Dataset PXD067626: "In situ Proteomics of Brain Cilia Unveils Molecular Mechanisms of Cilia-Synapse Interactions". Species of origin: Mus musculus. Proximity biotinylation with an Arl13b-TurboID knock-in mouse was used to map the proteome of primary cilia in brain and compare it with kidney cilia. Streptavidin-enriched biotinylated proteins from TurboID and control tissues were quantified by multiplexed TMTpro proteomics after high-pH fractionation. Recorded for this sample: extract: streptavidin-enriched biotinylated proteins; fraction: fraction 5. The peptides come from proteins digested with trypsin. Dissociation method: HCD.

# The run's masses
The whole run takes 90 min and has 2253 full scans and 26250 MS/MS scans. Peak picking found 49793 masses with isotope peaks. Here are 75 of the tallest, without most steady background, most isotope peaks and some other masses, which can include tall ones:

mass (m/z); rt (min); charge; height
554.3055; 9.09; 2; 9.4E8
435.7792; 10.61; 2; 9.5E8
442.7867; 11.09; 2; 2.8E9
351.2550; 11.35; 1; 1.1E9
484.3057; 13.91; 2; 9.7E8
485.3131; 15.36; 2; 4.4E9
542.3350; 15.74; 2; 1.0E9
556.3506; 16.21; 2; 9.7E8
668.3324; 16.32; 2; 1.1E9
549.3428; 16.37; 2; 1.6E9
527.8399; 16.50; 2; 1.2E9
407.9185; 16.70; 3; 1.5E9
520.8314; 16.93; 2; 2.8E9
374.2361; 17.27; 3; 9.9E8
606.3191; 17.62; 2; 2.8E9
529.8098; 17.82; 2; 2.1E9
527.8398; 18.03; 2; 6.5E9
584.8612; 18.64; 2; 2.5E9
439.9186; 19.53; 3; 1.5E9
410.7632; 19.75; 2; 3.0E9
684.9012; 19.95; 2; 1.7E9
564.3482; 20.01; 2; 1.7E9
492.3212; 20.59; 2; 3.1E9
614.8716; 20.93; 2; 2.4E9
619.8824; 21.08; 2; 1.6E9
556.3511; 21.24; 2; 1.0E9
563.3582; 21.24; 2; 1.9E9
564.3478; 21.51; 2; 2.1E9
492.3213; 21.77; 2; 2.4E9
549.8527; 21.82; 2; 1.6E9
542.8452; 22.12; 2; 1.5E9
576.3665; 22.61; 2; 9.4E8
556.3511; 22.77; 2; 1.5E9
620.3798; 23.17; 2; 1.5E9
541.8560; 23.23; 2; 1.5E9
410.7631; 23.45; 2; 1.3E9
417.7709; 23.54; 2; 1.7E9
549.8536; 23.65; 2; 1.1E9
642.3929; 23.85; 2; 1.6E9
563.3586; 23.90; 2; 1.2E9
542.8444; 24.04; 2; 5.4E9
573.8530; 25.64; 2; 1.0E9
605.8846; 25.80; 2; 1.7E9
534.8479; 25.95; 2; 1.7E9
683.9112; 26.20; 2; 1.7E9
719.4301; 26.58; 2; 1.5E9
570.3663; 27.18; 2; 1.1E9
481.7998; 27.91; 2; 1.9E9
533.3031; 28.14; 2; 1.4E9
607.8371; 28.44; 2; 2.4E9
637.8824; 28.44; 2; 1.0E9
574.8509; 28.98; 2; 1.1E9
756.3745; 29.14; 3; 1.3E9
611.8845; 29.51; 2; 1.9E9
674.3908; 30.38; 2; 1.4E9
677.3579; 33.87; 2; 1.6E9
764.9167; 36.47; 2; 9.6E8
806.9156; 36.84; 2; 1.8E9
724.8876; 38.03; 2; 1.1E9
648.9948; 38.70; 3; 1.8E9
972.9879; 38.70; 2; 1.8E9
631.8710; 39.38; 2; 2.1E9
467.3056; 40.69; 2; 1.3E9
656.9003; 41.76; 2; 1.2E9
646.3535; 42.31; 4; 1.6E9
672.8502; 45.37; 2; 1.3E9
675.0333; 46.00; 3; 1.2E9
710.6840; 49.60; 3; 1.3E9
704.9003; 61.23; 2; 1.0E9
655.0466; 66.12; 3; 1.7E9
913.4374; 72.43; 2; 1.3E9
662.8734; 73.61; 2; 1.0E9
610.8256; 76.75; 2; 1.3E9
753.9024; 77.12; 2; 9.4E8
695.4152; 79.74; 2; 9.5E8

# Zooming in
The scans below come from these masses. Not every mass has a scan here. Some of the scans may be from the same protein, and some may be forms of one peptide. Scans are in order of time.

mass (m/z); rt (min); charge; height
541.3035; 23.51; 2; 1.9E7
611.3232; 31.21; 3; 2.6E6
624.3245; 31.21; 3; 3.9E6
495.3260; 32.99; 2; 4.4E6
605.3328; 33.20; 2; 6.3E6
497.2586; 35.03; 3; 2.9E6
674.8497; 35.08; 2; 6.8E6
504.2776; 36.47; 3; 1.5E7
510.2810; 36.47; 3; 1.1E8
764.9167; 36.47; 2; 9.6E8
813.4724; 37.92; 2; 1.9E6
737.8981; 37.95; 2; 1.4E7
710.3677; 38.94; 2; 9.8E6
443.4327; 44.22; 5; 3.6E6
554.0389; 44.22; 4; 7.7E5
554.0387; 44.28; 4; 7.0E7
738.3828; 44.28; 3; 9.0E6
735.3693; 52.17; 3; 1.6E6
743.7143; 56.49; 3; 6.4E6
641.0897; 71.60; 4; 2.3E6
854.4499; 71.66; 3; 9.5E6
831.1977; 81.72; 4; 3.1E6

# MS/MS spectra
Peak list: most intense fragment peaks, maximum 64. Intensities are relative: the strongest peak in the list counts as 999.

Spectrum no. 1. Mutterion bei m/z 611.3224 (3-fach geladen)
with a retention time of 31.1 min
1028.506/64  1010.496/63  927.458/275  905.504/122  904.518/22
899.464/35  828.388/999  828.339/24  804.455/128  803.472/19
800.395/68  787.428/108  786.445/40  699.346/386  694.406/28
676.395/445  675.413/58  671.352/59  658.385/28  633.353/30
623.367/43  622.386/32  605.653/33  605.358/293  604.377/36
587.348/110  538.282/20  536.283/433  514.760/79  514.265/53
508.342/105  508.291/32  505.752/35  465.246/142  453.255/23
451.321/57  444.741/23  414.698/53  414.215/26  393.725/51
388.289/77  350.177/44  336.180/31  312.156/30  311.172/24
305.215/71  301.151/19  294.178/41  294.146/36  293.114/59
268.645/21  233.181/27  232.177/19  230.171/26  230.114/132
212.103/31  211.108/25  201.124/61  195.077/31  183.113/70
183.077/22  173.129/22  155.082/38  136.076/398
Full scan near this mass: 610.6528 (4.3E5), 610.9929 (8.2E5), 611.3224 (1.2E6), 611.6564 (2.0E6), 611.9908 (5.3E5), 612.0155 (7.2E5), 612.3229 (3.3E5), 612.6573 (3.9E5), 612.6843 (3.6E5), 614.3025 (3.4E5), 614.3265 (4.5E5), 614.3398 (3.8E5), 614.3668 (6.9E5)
Peak annotations:
  136.076 imm Y
  173.129 internal-VT-CO
  183.113 internal-VT-H2O
  201.124 internal-VT
  212.103 internal-TQ-H2O
  230.114 internal-TQ
  293.114 internal-YE
  301.151 internal-TQA
  305.215 whole tag
  444.741 y6-NH3^2
  451.321 y1
  453.255 y6^2
  465.246 b1
  508.291 a2
  508.342 y2
  536.283 b2
  587.348 y3-H2O
  605.358 y3
  605.653 precursor-NH3^3
  658.385 y4-H2O
  671.352 a3
  676.395 y4
  699.346 b3
  787.428 y5-NH3
  800.395 a4
  804.455 y5
  828.388 b4
  899.464 a5
  905.504 y6
  927.458 b5
  1010.496 b6-H2O
  1028.506 b6
Call: [TMTpro]-C[Carbamidomethyl]AYEVTQAN[Ammonia-loss]GK[TMTpro] (70%)
Protein: Syntaxin-binding protein 1 (Stxbp1, O08599), if the peptide is right

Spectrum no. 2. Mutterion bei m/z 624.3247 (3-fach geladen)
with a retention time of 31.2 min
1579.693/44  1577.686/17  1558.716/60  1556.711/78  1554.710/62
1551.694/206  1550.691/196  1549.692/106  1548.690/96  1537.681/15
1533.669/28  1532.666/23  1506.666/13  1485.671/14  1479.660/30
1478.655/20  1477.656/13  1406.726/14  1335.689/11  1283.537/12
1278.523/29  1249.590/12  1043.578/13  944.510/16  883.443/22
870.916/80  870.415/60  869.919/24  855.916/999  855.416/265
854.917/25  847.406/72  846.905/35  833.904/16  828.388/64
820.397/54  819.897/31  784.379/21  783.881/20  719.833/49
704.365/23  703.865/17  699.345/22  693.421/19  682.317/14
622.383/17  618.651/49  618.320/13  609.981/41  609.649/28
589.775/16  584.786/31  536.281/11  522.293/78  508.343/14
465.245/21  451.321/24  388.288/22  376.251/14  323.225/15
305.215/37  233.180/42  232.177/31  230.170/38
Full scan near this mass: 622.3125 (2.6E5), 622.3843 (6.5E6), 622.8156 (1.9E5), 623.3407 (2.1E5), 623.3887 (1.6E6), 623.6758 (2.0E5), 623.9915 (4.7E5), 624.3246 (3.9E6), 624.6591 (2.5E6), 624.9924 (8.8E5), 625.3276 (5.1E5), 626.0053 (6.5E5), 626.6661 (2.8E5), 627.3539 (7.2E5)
Peak annotations: no ion series assigned
Call: no confident match

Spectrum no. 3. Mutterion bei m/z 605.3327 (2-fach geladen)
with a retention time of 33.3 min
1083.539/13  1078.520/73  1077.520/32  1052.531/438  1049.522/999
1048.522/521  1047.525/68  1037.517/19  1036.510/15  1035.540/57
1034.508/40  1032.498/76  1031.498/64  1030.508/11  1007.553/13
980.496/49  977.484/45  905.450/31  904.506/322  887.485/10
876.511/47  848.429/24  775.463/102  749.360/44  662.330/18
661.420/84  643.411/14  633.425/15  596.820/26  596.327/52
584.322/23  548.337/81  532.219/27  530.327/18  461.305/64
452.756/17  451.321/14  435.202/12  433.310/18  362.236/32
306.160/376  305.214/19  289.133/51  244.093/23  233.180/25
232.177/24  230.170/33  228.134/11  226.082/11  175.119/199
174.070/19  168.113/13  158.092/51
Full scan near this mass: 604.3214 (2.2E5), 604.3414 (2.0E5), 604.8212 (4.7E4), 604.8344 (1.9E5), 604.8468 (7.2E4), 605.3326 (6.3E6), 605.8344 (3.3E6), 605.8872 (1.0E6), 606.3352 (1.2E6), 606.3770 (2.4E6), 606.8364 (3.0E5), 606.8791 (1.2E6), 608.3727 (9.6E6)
Peak annotations:
  158.092 y1-NH3
  175.119 y1
  289.133 y2-NH3
  305.214 whole tag
  306.160 y2
  362.236 b1
  433.310 a2
  435.202 y3
  461.305 b2
  530.327 b3-H2O
  532.219 y4-NH3
  548.337 b3
  596.327 precursor-H2O^2
  596.820 precursor-NH3^2
  633.425 a4
  643.411 b4-H2O
  661.420 b4
  662.330 y5
  749.360 y6
  775.463 b5
  848.429 y7
  876.511 a6
  887.485 b6-NH3
  904.506 b6
  1007.553 a7
  1035.540 b7
Call: [TMTpro]-GVSLNEMR (99%)
Protein: Syntaxin-binding protein 1 (Stxbp1, O08599)

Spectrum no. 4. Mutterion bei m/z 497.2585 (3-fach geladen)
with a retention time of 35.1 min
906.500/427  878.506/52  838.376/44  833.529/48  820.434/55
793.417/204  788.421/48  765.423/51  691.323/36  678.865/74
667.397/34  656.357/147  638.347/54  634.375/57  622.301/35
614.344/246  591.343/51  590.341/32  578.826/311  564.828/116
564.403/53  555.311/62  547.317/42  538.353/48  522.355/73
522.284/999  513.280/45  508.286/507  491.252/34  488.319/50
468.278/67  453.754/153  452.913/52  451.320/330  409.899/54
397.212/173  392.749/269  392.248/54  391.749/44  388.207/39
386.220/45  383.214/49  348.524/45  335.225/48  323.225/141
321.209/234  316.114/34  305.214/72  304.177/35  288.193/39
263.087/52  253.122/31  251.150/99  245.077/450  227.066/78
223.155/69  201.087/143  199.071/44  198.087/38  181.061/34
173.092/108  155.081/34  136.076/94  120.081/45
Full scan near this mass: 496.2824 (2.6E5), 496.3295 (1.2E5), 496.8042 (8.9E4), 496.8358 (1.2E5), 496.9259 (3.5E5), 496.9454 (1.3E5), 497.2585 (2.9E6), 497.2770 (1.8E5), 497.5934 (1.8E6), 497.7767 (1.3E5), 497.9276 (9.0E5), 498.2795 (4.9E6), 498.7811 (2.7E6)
Peak annotations:
  136.076 imm Y
  173.092 internal-AE-CO
  201.087 internal-AE
  223.155 internal-HL-CO
  245.077 y2-H2O
  251.150 internal-HL
  263.087 y2
  305.214 whole tag
  316.114 y3-H2O
  388.207 b4-H2O^2
  397.212 b4^2
  453.754 b5^2
  468.278 b1
  491.252 precursor-H2O^3
  513.280 b6-H2O^2
  522.284 b6^2
  555.311 b2
  578.826 b7^2
  614.344 b8^2
  638.347 b3-H2O
  656.357 b3
  678.865 b9^2
  765.423 a4
  793.417 b4
  878.506 a5
  906.500 b5
Call: [TMTpro]-YSTHLHLAED (99%)
Protein: Syntaxin-binding protein 1 (Stxbp1, O08599)

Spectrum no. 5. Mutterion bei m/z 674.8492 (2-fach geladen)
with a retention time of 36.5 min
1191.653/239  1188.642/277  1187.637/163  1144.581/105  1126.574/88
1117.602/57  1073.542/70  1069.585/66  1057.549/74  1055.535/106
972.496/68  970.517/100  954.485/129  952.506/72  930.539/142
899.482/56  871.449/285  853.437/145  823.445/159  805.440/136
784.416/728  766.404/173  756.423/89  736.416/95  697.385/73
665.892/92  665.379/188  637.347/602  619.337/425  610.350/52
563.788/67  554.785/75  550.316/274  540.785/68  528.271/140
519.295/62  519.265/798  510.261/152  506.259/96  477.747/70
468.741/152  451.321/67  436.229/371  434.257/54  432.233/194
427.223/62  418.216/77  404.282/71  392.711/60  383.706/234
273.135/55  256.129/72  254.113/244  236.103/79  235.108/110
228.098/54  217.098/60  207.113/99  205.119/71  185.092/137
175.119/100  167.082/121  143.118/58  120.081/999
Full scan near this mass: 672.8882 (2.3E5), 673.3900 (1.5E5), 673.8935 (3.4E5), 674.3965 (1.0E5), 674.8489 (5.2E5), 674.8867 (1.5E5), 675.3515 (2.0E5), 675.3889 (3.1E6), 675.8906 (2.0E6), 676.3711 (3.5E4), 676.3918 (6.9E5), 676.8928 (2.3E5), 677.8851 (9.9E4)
Peak annotations:
  120.081 imm F
  205.119 y2
  207.113 internal-SF-CO
  217.098 internal-SF-H2O
  235.108 internal-SF
  550.316 b3
  619.337 b4-H2O
  637.347 b4
  756.423 a5
  766.404 b5-H2O
  784.416 b5
  853.437 b6-H2O
  871.449 b6
  954.485 b7-H2O
  972.496 b7
  1055.535 b8-H2O
  1073.542 b8
  1126.574 b9-H2O
  1144.581 b9
Call: [TMTpro]-SSASFSTTAVS (99%)
Protein: Syntaxin-binding protein 1 (Stxbp1, O08599)

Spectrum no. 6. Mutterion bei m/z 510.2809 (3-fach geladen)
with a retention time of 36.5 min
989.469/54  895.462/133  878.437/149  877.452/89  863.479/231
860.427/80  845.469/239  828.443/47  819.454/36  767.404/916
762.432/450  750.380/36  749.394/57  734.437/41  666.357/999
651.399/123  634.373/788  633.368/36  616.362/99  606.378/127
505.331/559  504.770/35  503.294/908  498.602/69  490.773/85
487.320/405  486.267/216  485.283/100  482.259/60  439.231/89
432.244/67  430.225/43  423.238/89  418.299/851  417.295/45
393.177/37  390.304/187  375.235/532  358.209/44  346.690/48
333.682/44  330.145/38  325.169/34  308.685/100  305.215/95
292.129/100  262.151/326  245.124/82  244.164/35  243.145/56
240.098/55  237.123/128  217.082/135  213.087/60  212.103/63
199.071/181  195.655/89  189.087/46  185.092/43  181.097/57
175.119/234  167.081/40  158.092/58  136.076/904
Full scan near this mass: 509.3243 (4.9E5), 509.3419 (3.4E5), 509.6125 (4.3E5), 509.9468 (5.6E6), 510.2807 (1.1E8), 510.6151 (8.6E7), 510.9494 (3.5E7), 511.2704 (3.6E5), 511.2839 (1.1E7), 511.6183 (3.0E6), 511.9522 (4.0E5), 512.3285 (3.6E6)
Peak annotations:
  136.076 imm Y
  158.092 y1-NH3
  175.119 y1
  189.087 internal-SE-CO
  199.071 internal-SE-H2O
  217.082 internal-SE
  243.145 y4-H2O^2
  245.124 y2-NH3
  262.151 y2
  292.129 internal-YQ
  305.215 whole tag
  325.169 y5-NH3^2
  333.682 y5^2
  358.209 y3-NH3
  375.235 y3
  390.304 a1
  393.177 internal-QTY
  418.299 b1
  439.231 y7-H2O^2
  485.283 y4-H2O
  486.267 y4-NH3
  487.320 b2-H2O
  503.294 y4
  505.331 b2
  606.378 a3
  616.362 b3-H2O
  634.373 b3
  666.357 y5
  734.437 a4
  749.394 y6-H2O
  750.380 y6-NH3
  762.432 b4
  767.404 y6
  845.469 b5-H2O
  863.479 b5
  877.452 y7-H2O
  878.437 y7-NH3
  895.462 y7
Call: [TMTpro]-ISEQTYQLSR (99%)
Protein: Syntaxin-binding protein 1 (Stxbp1, O08599)

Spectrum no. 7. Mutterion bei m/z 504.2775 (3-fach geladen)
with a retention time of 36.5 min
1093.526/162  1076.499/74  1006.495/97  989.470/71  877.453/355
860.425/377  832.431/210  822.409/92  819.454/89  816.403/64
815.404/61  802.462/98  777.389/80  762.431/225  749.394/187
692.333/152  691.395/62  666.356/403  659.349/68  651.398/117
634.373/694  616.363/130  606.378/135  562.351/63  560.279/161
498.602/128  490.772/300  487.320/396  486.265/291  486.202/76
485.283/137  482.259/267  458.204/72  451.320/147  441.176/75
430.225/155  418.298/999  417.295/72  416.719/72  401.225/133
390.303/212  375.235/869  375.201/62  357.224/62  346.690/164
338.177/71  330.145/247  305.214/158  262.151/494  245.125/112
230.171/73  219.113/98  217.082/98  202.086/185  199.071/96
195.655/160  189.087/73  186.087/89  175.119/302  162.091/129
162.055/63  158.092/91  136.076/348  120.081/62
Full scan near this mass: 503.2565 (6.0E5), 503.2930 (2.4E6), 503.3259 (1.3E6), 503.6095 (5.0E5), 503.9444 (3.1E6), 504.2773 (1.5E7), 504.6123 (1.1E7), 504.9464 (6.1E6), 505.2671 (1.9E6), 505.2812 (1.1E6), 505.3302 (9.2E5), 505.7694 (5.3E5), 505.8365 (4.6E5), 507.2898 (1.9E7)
Relative to scan 6, the neutral mass is about 18.01 Da lighter. Recurring here: scan 6's b1, b3, b4, y1, y2, y3 and y5. Moved by the same mass: scan 6's y6 to 749.394, y7 to 877.453.
Peak annotations:
  136.076 imm Y
  158.092 y1-NH3
  175.119 y1
  189.087 internal-SE-CO
  199.071 internal-SE-H2O
  217.082 internal-SE
  245.125 y2-NH3
  262.151 y2
  305.214 whole tag
  357.224 y3-H2O
  375.201 y6^2
  375.235 y3
  390.303 a1
  418.298 b1
  430.225 y7-H2O^2
  485.283 y4-H2O
  486.265 y4-NH3
  487.320 b2-H2O
  498.602 precursor-NH3^3
  606.378 a3
  616.363 b3-H2O
  634.373 b3
  666.356 y5
  749.394 y6
  762.431 b4
  860.425 y7-NH3
  877.453 y7
  989.470 y8-NH3
  1006.495 y8
  1076.499 y9-NH3
  1093.526 y9
Call: [TMTpro]-ISEQT[Dehydrated]YQLSR (90%)
Protein: Syntaxin-binding protein 1 (Stxbp1, O08599)

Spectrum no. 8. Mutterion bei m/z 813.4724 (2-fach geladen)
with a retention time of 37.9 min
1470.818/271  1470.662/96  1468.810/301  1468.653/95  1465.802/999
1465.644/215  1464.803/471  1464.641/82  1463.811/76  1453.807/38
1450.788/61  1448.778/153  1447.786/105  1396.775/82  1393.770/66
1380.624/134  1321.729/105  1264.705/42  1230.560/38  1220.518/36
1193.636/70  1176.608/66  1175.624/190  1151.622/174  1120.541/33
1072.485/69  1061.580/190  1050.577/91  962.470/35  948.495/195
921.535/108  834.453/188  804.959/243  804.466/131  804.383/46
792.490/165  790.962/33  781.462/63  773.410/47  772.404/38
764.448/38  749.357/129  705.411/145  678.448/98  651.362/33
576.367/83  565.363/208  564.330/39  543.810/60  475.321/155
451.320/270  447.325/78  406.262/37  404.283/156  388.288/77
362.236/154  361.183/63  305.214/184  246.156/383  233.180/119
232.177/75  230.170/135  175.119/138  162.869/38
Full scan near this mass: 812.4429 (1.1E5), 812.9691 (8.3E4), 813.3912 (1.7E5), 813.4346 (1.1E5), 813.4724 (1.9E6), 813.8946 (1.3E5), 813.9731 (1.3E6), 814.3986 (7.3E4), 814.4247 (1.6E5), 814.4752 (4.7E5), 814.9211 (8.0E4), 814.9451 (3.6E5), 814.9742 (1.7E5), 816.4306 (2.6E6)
Peak annotations:
  305.214 whole tag
  362.236 b1
  447.325 a2
  451.320 y1
  475.321 b2
  565.363 y2
  576.367 b3
  678.448 y3
  705.411 b4
  792.490 y4
  804.466 precursor-H2O^2
  804.959 precursor-NH3^2
  834.453 b5
  921.535 y5
  948.495 b6
  1050.577 y6
  1061.580 b7
  1151.622 y7
  1175.624 b8
  1264.705 y8
Call: [TMTpro]-GITEENLNK[TMTpro] (99%)
Protein: Syntaxin-binding protein 1 (Stxbp1, O08599)

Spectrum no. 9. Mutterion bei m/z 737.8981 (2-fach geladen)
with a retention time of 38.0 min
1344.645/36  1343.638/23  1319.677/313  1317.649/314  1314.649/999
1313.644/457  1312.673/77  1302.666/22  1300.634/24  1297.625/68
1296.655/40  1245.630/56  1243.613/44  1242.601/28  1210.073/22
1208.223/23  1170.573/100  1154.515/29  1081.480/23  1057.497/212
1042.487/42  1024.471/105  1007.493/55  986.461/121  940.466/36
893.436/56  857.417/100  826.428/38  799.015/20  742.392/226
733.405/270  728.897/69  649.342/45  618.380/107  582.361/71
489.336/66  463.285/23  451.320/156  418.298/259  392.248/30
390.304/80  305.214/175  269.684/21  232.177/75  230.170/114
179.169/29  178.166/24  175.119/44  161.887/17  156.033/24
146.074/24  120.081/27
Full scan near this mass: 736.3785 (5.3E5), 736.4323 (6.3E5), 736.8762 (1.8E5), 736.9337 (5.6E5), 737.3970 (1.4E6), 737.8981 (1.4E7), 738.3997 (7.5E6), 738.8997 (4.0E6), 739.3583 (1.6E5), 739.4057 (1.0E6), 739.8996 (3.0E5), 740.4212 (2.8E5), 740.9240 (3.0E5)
Peak annotations:
  305.214 whole tag
  390.304 a1
  418.298 b1
  451.320 y1
  489.336 b2
  582.361 y2
  618.380 b3
  728.897 precursor-H2O^2
  733.405 b4
  742.392 y3
  857.417 y4
  893.436 b5
  986.461 y5
  1024.471 b6
  1057.497 y6
Call: [TMTpro]-LAEDC[Carbamidomethyl]MK[TMTpro] (99%)
Protein: Syntaxin-binding protein 1 (Stxbp1, O08599)

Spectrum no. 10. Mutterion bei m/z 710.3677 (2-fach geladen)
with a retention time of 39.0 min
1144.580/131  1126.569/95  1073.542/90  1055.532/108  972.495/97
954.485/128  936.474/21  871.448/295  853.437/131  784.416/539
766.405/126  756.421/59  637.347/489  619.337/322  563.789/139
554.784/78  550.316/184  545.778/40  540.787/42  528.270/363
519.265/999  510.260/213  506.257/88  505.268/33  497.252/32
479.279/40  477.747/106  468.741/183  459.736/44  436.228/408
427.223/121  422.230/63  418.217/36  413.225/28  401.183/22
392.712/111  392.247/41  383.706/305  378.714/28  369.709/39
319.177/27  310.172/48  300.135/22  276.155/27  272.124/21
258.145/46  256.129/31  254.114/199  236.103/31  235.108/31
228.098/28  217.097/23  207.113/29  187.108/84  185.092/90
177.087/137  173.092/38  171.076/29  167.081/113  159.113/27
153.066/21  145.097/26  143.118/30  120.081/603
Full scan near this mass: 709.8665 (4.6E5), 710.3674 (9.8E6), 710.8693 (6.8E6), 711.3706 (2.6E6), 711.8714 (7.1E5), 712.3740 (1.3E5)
Against scan 5, this peptide measures about 71.04 Da heavier. The peaks in common include scan 5's b3, b4, b5, b6, b7, b8 and b9. Moved by the same mass: that scan's y2 to 276.155 (y3 here).
Peak annotations:
  120.081 imm F
  145.097 internal-TA-CO
  159.113 internal-VS-CO
  173.092 internal-TA
  177.087 y2
  187.108 internal-VS
  207.113 internal-SF-CO
  217.097 internal-SF-H2O
  235.108 internal-SF
  258.145 y3-H2O
  276.155 y3
  392.247 b1
  479.279 b2
  550.316 b3
  619.337 b4-H2O
  637.347 b4
  756.421 a5
  766.405 b5-H2O
  784.416 b5
  853.437 b6-H2O
  871.448 b6
  954.485 b7-H2O
  972.495 b7
  1055.532 b8-H2O
  1073.542 b8
  1126.569 b9-H2O
  1144.580 b9
Call: [TMTpro]-SSASFSTTAVSA (99%)
Protein: Syntaxin-binding protein 1 (Stxbp1, O08599)

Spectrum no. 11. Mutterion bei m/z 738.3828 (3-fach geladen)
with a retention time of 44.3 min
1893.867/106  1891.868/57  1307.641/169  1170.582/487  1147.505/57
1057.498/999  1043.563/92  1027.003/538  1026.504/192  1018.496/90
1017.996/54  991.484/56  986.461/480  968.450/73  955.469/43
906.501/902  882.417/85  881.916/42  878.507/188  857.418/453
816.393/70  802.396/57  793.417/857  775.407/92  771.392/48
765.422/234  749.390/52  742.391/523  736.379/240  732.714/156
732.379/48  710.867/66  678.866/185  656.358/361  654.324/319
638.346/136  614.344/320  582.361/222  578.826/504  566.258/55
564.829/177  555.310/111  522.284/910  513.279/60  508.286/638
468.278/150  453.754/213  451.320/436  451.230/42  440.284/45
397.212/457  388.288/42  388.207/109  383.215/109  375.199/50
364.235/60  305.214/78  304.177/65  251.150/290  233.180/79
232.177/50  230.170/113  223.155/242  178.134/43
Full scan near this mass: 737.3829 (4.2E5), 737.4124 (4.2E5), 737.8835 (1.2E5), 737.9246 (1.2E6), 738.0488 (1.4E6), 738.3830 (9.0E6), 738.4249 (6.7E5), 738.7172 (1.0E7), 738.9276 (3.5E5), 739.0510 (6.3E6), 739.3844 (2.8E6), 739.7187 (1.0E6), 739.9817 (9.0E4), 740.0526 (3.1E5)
Against scan 4, this peptide measures about 723.37 Da heavier. The peaks in common include scan 4's b4, b4^2, b5, b5^2, b6^2, b7^2, b8^2 and b9^2. Shifted by that mass: scan 4's y2 to 986.461 (y5 here).
Peak annotations:
  223.155 internal-HL-CO
  251.150 internal-HL
  305.214 whole tag
  364.235 internal-LHL
  388.207 b4-H2O^2
  397.212 b4^2
  440.284 a1
  451.230 internal-HLAE
  451.320 y1
  453.754 b5^2
  468.278 b1
  513.279 b6-H2O^2
  522.284 b6^2
  555.310 b2
  578.826 b7^2
  582.361 y2
  614.344 b8^2
  638.346 b3-H2O
  654.324 y8^2
  656.358 b3
  678.866 b9^2
  710.867 y9^2
  732.379 precursor-H2O^3
  732.714 precursor-NH3^3
  736.379 b10^2
  742.391 y3
  765.422 a4
  775.407 b4-H2O
  793.417 b4
  816.393 b11^2
  857.418 y4
  878.507 a5
  881.916 b12^2
  882.417 b12^2 M+1
  906.501 b5
  968.450 y5-H2O
  986.461 y5
  1043.563 b6
  1057.498 y6
  1170.582 y7
  1307.641 y8
Call: [TMTpro]-YSTHLHLAEDC[Carbamidomethyl]MK[TMTpro] (99%)
Protein: Syntaxin-binding protein 1 (Stxbp1, O08599)

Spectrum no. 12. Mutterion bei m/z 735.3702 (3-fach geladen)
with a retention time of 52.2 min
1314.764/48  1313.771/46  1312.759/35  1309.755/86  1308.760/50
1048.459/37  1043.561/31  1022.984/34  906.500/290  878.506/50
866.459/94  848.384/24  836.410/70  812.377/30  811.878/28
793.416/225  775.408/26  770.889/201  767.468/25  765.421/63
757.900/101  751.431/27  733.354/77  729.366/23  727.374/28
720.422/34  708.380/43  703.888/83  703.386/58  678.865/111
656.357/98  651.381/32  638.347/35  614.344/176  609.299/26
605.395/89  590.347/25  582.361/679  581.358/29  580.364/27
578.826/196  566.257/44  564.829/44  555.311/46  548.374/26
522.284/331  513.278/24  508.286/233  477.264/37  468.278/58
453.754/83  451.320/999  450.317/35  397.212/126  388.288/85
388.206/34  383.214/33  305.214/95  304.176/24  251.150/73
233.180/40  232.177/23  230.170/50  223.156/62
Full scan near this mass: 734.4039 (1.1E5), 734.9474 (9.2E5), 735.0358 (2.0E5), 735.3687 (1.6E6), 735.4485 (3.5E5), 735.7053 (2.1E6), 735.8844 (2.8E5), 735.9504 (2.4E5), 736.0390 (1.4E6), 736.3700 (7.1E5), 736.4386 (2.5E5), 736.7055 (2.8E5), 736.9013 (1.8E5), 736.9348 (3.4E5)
Against scan 11, this peptide measures about 9.04 Da lighter. Shared peaks include scan 11's b5^2, b6, b6^2, b7^2, b8^2, b9^2, y1 and y2. Shifted by that mass, divided by the ion's charge: scan 11's b11^2 to 811.878, y3 to 733.354, y4 to 848.384, y6 to 1048.459.
Peak annotations:
  223.156 internal-HL-CO
  251.150 internal-HL
  305.214 whole tag
  388.206 b4-H2O^2
  397.212 b4^2
  451.320 y1
  453.754 b5^2
  468.278 b1
  513.278 b6-H2O^2
  522.284 b6^2
  555.311 b2
  578.826 b7^2
  582.361 y2
  614.344 b8^2
  638.347 b3-H2O
  656.357 b3
  678.865 b9^2
  727.374 b10-H2O^2
  729.366 precursor-H2O^3
  733.354 y3
  765.421 a4
  775.408 b4-H2O
  793.416 b4
  811.878 b11^2
  812.377 b11^2 M+1
  848.384 y4
  878.506 a5
  906.500 b5
  1043.561 b6
  1048.459 y6
Call: [TMTpro]-YSTHLHLAEDC[Trioxidation]MK[TMTpro] (90%)
Protein: Syntaxin-binding protein 1 (Stxbp1, O08599)

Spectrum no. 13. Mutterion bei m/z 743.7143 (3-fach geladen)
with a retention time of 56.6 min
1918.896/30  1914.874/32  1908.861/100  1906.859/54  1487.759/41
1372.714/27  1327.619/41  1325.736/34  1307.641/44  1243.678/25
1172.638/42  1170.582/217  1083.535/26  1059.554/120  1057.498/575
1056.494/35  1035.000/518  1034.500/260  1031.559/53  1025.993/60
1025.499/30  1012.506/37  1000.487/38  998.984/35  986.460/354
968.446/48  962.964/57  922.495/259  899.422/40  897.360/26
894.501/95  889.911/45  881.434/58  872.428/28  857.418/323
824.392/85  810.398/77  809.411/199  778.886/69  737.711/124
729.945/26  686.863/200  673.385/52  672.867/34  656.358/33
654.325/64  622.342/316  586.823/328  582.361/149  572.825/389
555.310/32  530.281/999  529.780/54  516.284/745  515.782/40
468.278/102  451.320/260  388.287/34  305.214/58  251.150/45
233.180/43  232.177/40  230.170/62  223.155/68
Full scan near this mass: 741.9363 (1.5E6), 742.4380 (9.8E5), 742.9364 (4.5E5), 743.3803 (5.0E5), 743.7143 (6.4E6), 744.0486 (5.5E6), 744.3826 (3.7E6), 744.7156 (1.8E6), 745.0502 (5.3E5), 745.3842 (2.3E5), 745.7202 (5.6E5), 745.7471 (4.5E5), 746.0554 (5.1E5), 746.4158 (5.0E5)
Compared with scan 11, the neutral mass is about 15.99 Da heavier. Recurring here: that scan's y1, y2, y4, y5, y6, y7, y8 and y8^2. Shifted by that mass, divided by the ion's charge: that scan's b4 to 809.411, b5 to 922.495, b6 to 1059.554, b6^2 to 530.281, b7^2 to 586.823.
Peak annotations:
  223.155 internal-LH-CO
  251.150 internal-LH
  305.214 whole tag
  451.320 y1
  468.278 b1
  530.281 b6^2
  555.310 b2
  582.361 y2
  586.823 b7^2
  622.342 b8^2
  654.325 y8^2
  656.358 b3
  686.863 b9^2
  737.711 precursor-H2O^3
  778.886 y10-NH3^2
  809.411 b4
  824.392 b11^2
  857.418 y4
  872.428 y12-H2O^2
  881.434 y12^2
  889.911 b12^2
  894.501 a5
  922.495 b5
  968.446 y5-H2O
  986.460 y5
  1031.559 a6
  1057.498 y6
  1059.554 b6
  1170.582 y7
  1172.638 b7
  1243.678 b8
  1307.641 y8
  1372.714 b9
  1487.759 b10
Call: [TMTpro]-YSTH[Oxidation]LHLAEDC[Carbamidomethyl]MK[TMTpro] (90%)
Protein: Syntaxin-binding protein 1 (Stxbp1, O08599)

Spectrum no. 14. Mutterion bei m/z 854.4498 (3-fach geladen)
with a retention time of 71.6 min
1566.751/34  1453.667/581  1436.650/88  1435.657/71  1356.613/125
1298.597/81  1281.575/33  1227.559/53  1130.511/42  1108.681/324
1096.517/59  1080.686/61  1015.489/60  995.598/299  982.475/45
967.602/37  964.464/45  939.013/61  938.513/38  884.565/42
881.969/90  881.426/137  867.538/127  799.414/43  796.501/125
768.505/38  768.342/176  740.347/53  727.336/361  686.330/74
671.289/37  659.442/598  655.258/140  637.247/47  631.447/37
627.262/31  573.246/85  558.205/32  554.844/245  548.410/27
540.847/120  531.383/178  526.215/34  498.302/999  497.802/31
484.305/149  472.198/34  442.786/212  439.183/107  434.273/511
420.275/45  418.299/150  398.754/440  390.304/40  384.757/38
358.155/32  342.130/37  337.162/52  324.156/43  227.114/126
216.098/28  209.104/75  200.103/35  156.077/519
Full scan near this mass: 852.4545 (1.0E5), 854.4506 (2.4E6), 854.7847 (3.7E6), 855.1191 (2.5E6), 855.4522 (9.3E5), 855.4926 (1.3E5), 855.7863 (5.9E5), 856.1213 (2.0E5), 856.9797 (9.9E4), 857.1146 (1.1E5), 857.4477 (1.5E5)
Peak annotations:
  156.077 y1
  200.103 internal-AQ
  209.104 y2-H2O
  216.098 internal-TN
  227.114 y2
  324.156 internal-PPE
  337.162 internal-QHA
  342.130 internal-PED
  358.155 y3
  390.304 a1
  398.754 b4^2
  418.299 b1
  434.273 b5^2
  439.183 internal-PPED
  472.198 y4
  498.302 b6^2
  526.215 internal-PPEDS
  531.383 b2
  554.844 b7^2
  558.205 internal-PEDSE
  573.246 y5
  631.447 a3
  655.258 internal-PPEDSE
  659.442 b3
  671.289 internal-PEDSEI
  686.330 y6
  727.336 y13^2
  768.505 a4
  796.501 b4
  799.414 y7
  867.538 b5
  881.969 b13^2
  938.513 b14^2
  939.013 b14^2 M+1
  967.602 a6
  995.598 b6
  1015.489 y9
  1080.686 a7
  1108.681 b7
  1130.511 y10
  1356.613 y12
  1435.657 y13-H2O
  1436.650 y13-NH3
  1453.667 y13
  1566.751 y14
Call: [TMTpro]-LIQHAQIPPEDSEIITNMAH (99%)
Protein: Syntaxin-binding protein 1 (Stxbp1, O08599)

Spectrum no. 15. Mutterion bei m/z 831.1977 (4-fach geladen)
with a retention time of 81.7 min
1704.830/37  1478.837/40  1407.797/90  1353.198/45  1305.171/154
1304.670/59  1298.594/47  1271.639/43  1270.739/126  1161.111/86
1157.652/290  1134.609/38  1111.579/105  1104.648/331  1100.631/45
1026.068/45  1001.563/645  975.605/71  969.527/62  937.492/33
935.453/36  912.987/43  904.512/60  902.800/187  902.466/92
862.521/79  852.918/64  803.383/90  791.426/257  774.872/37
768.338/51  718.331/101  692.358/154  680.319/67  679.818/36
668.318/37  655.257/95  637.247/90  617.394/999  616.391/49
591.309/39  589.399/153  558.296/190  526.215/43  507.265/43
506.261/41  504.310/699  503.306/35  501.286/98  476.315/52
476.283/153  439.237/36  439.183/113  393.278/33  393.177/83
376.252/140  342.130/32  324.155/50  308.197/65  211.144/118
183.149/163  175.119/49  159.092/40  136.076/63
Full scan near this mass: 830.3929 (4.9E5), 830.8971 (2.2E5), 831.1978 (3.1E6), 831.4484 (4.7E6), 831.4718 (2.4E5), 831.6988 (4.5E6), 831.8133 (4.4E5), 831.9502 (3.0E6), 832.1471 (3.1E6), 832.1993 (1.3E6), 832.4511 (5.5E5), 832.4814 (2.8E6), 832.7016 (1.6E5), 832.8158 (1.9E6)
Peak annotations:
  175.119 y1
  183.149 internal-IP-CO
  211.144 internal-IP
  308.197 internal-IPP
  324.155 internal-PPE
  342.130 internal-PED
  376.252 b1
  439.183 internal-PPED
  476.283 y4
  476.315 a2
  501.286 y9^2
  504.310 b2
  526.215 internal-PPEDS
  589.399 a3
  591.309 y5
  617.394 b3
  655.257 internal-PPEDSE
  692.358 y6
  791.426 y7
  902.466 y25^3
  902.800 y25^3 M+1
  904.512 y8
  912.987 y17^2
  969.527 y18^2
  1001.563 y9
  1026.068 y19^2
  1100.631 y10
  1111.579 b18^2
  1157.652 y11
  1161.111 b19^2
  1270.739 y12
  1271.639 b9
  1304.670 y24^2
  1305.171 y24^2 M+1
  1353.198 y25^2
  1407.797 y13
  1478.837 y14
Call: [TMTpro]-AQIPPEDSEIITNMAHLGVPIVTDSTLR (99%)
Protein: Syntaxin-binding protein 1 (Stxbp1, O08599)

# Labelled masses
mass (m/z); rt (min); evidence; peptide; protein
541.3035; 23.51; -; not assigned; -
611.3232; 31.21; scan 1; [TMTpro]-C[Carbamidomethyl]AYEVTQAN[Ammonia-loss]GK[TMTpro] (uncertain); Stxbp1, if the peptide is right
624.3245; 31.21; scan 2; not assigned; -
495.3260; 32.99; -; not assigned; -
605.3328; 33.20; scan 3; [TMTpro]-GVSLNEMR; Stxbp1
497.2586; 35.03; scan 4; [TMTpro]-YSTHLHLAED; Stxbp1
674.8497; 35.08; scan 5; [TMTpro]-SSASFSTTAVS; Stxbp1
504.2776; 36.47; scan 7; [TMTpro]-ISEQT[Dehydrated]YQLSR; Stxbp1
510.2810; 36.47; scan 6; [TMTpro]-ISEQTYQLSR; Stxbp1
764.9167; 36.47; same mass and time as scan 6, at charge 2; [TMTpro]-ISEQTYQLSR; Stxbp1
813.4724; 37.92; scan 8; [TMTpro]-GITEENLNK[TMTpro]; Stxbp1
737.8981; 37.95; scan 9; [TMTpro]-LAEDC[Carbamidomethyl]MK[TMTpro]; Stxbp1
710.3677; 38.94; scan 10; [TMTpro]-SSASFSTTAVSA; Stxbp1
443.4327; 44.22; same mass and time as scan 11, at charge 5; [TMTpro]-YSTHLHLAEDC[Carbamidomethyl]MK[TMTpro]; Stxbp1
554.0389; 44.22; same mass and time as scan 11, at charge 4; [TMTpro]-YSTHLHLAEDC[Carbamidomethyl]MK[TMTpro]; Stxbp1
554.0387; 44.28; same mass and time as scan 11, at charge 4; [TMTpro]-YSTHLHLAEDC[Carbamidomethyl]MK[TMTpro]; Stxbp1
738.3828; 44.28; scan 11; [TMTpro]-YSTHLHLAEDC[Carbamidomethyl]MK[TMTpro]; Stxbp1
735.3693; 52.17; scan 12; [TMTpro]-YSTHLHLAEDC[Trioxidation]MK[TMTpro]; Stxbp1
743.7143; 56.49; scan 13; [TMTpro]-YSTH[Oxidation]LHLAEDC[Carbamidomethyl]MK[TMTpro]; Stxbp1
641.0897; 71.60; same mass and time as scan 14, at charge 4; [TMTpro]-LIQHAQIPPEDSEIITNMAH; Stxbp1
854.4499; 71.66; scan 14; [TMTpro]-LIQHAQIPPEDSEIITNMAH; Stxbp1
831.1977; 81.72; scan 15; [TMTpro]-AQIPPEDSEIITNMAHLGVPIVTDSTLR; Stxbp1

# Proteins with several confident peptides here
- Scans 3, 4, 5, 6, 7, 8, 9, 10, 11, 12, 13, 14 and 15: 10 peptides of Syntaxin-binding protein 1 (Stxbp1, O08599). These scans cover residues 344-356, 417-457, 468-477, 506-517 and 544-551 of its 594 residues. Scan 1 may belong here too.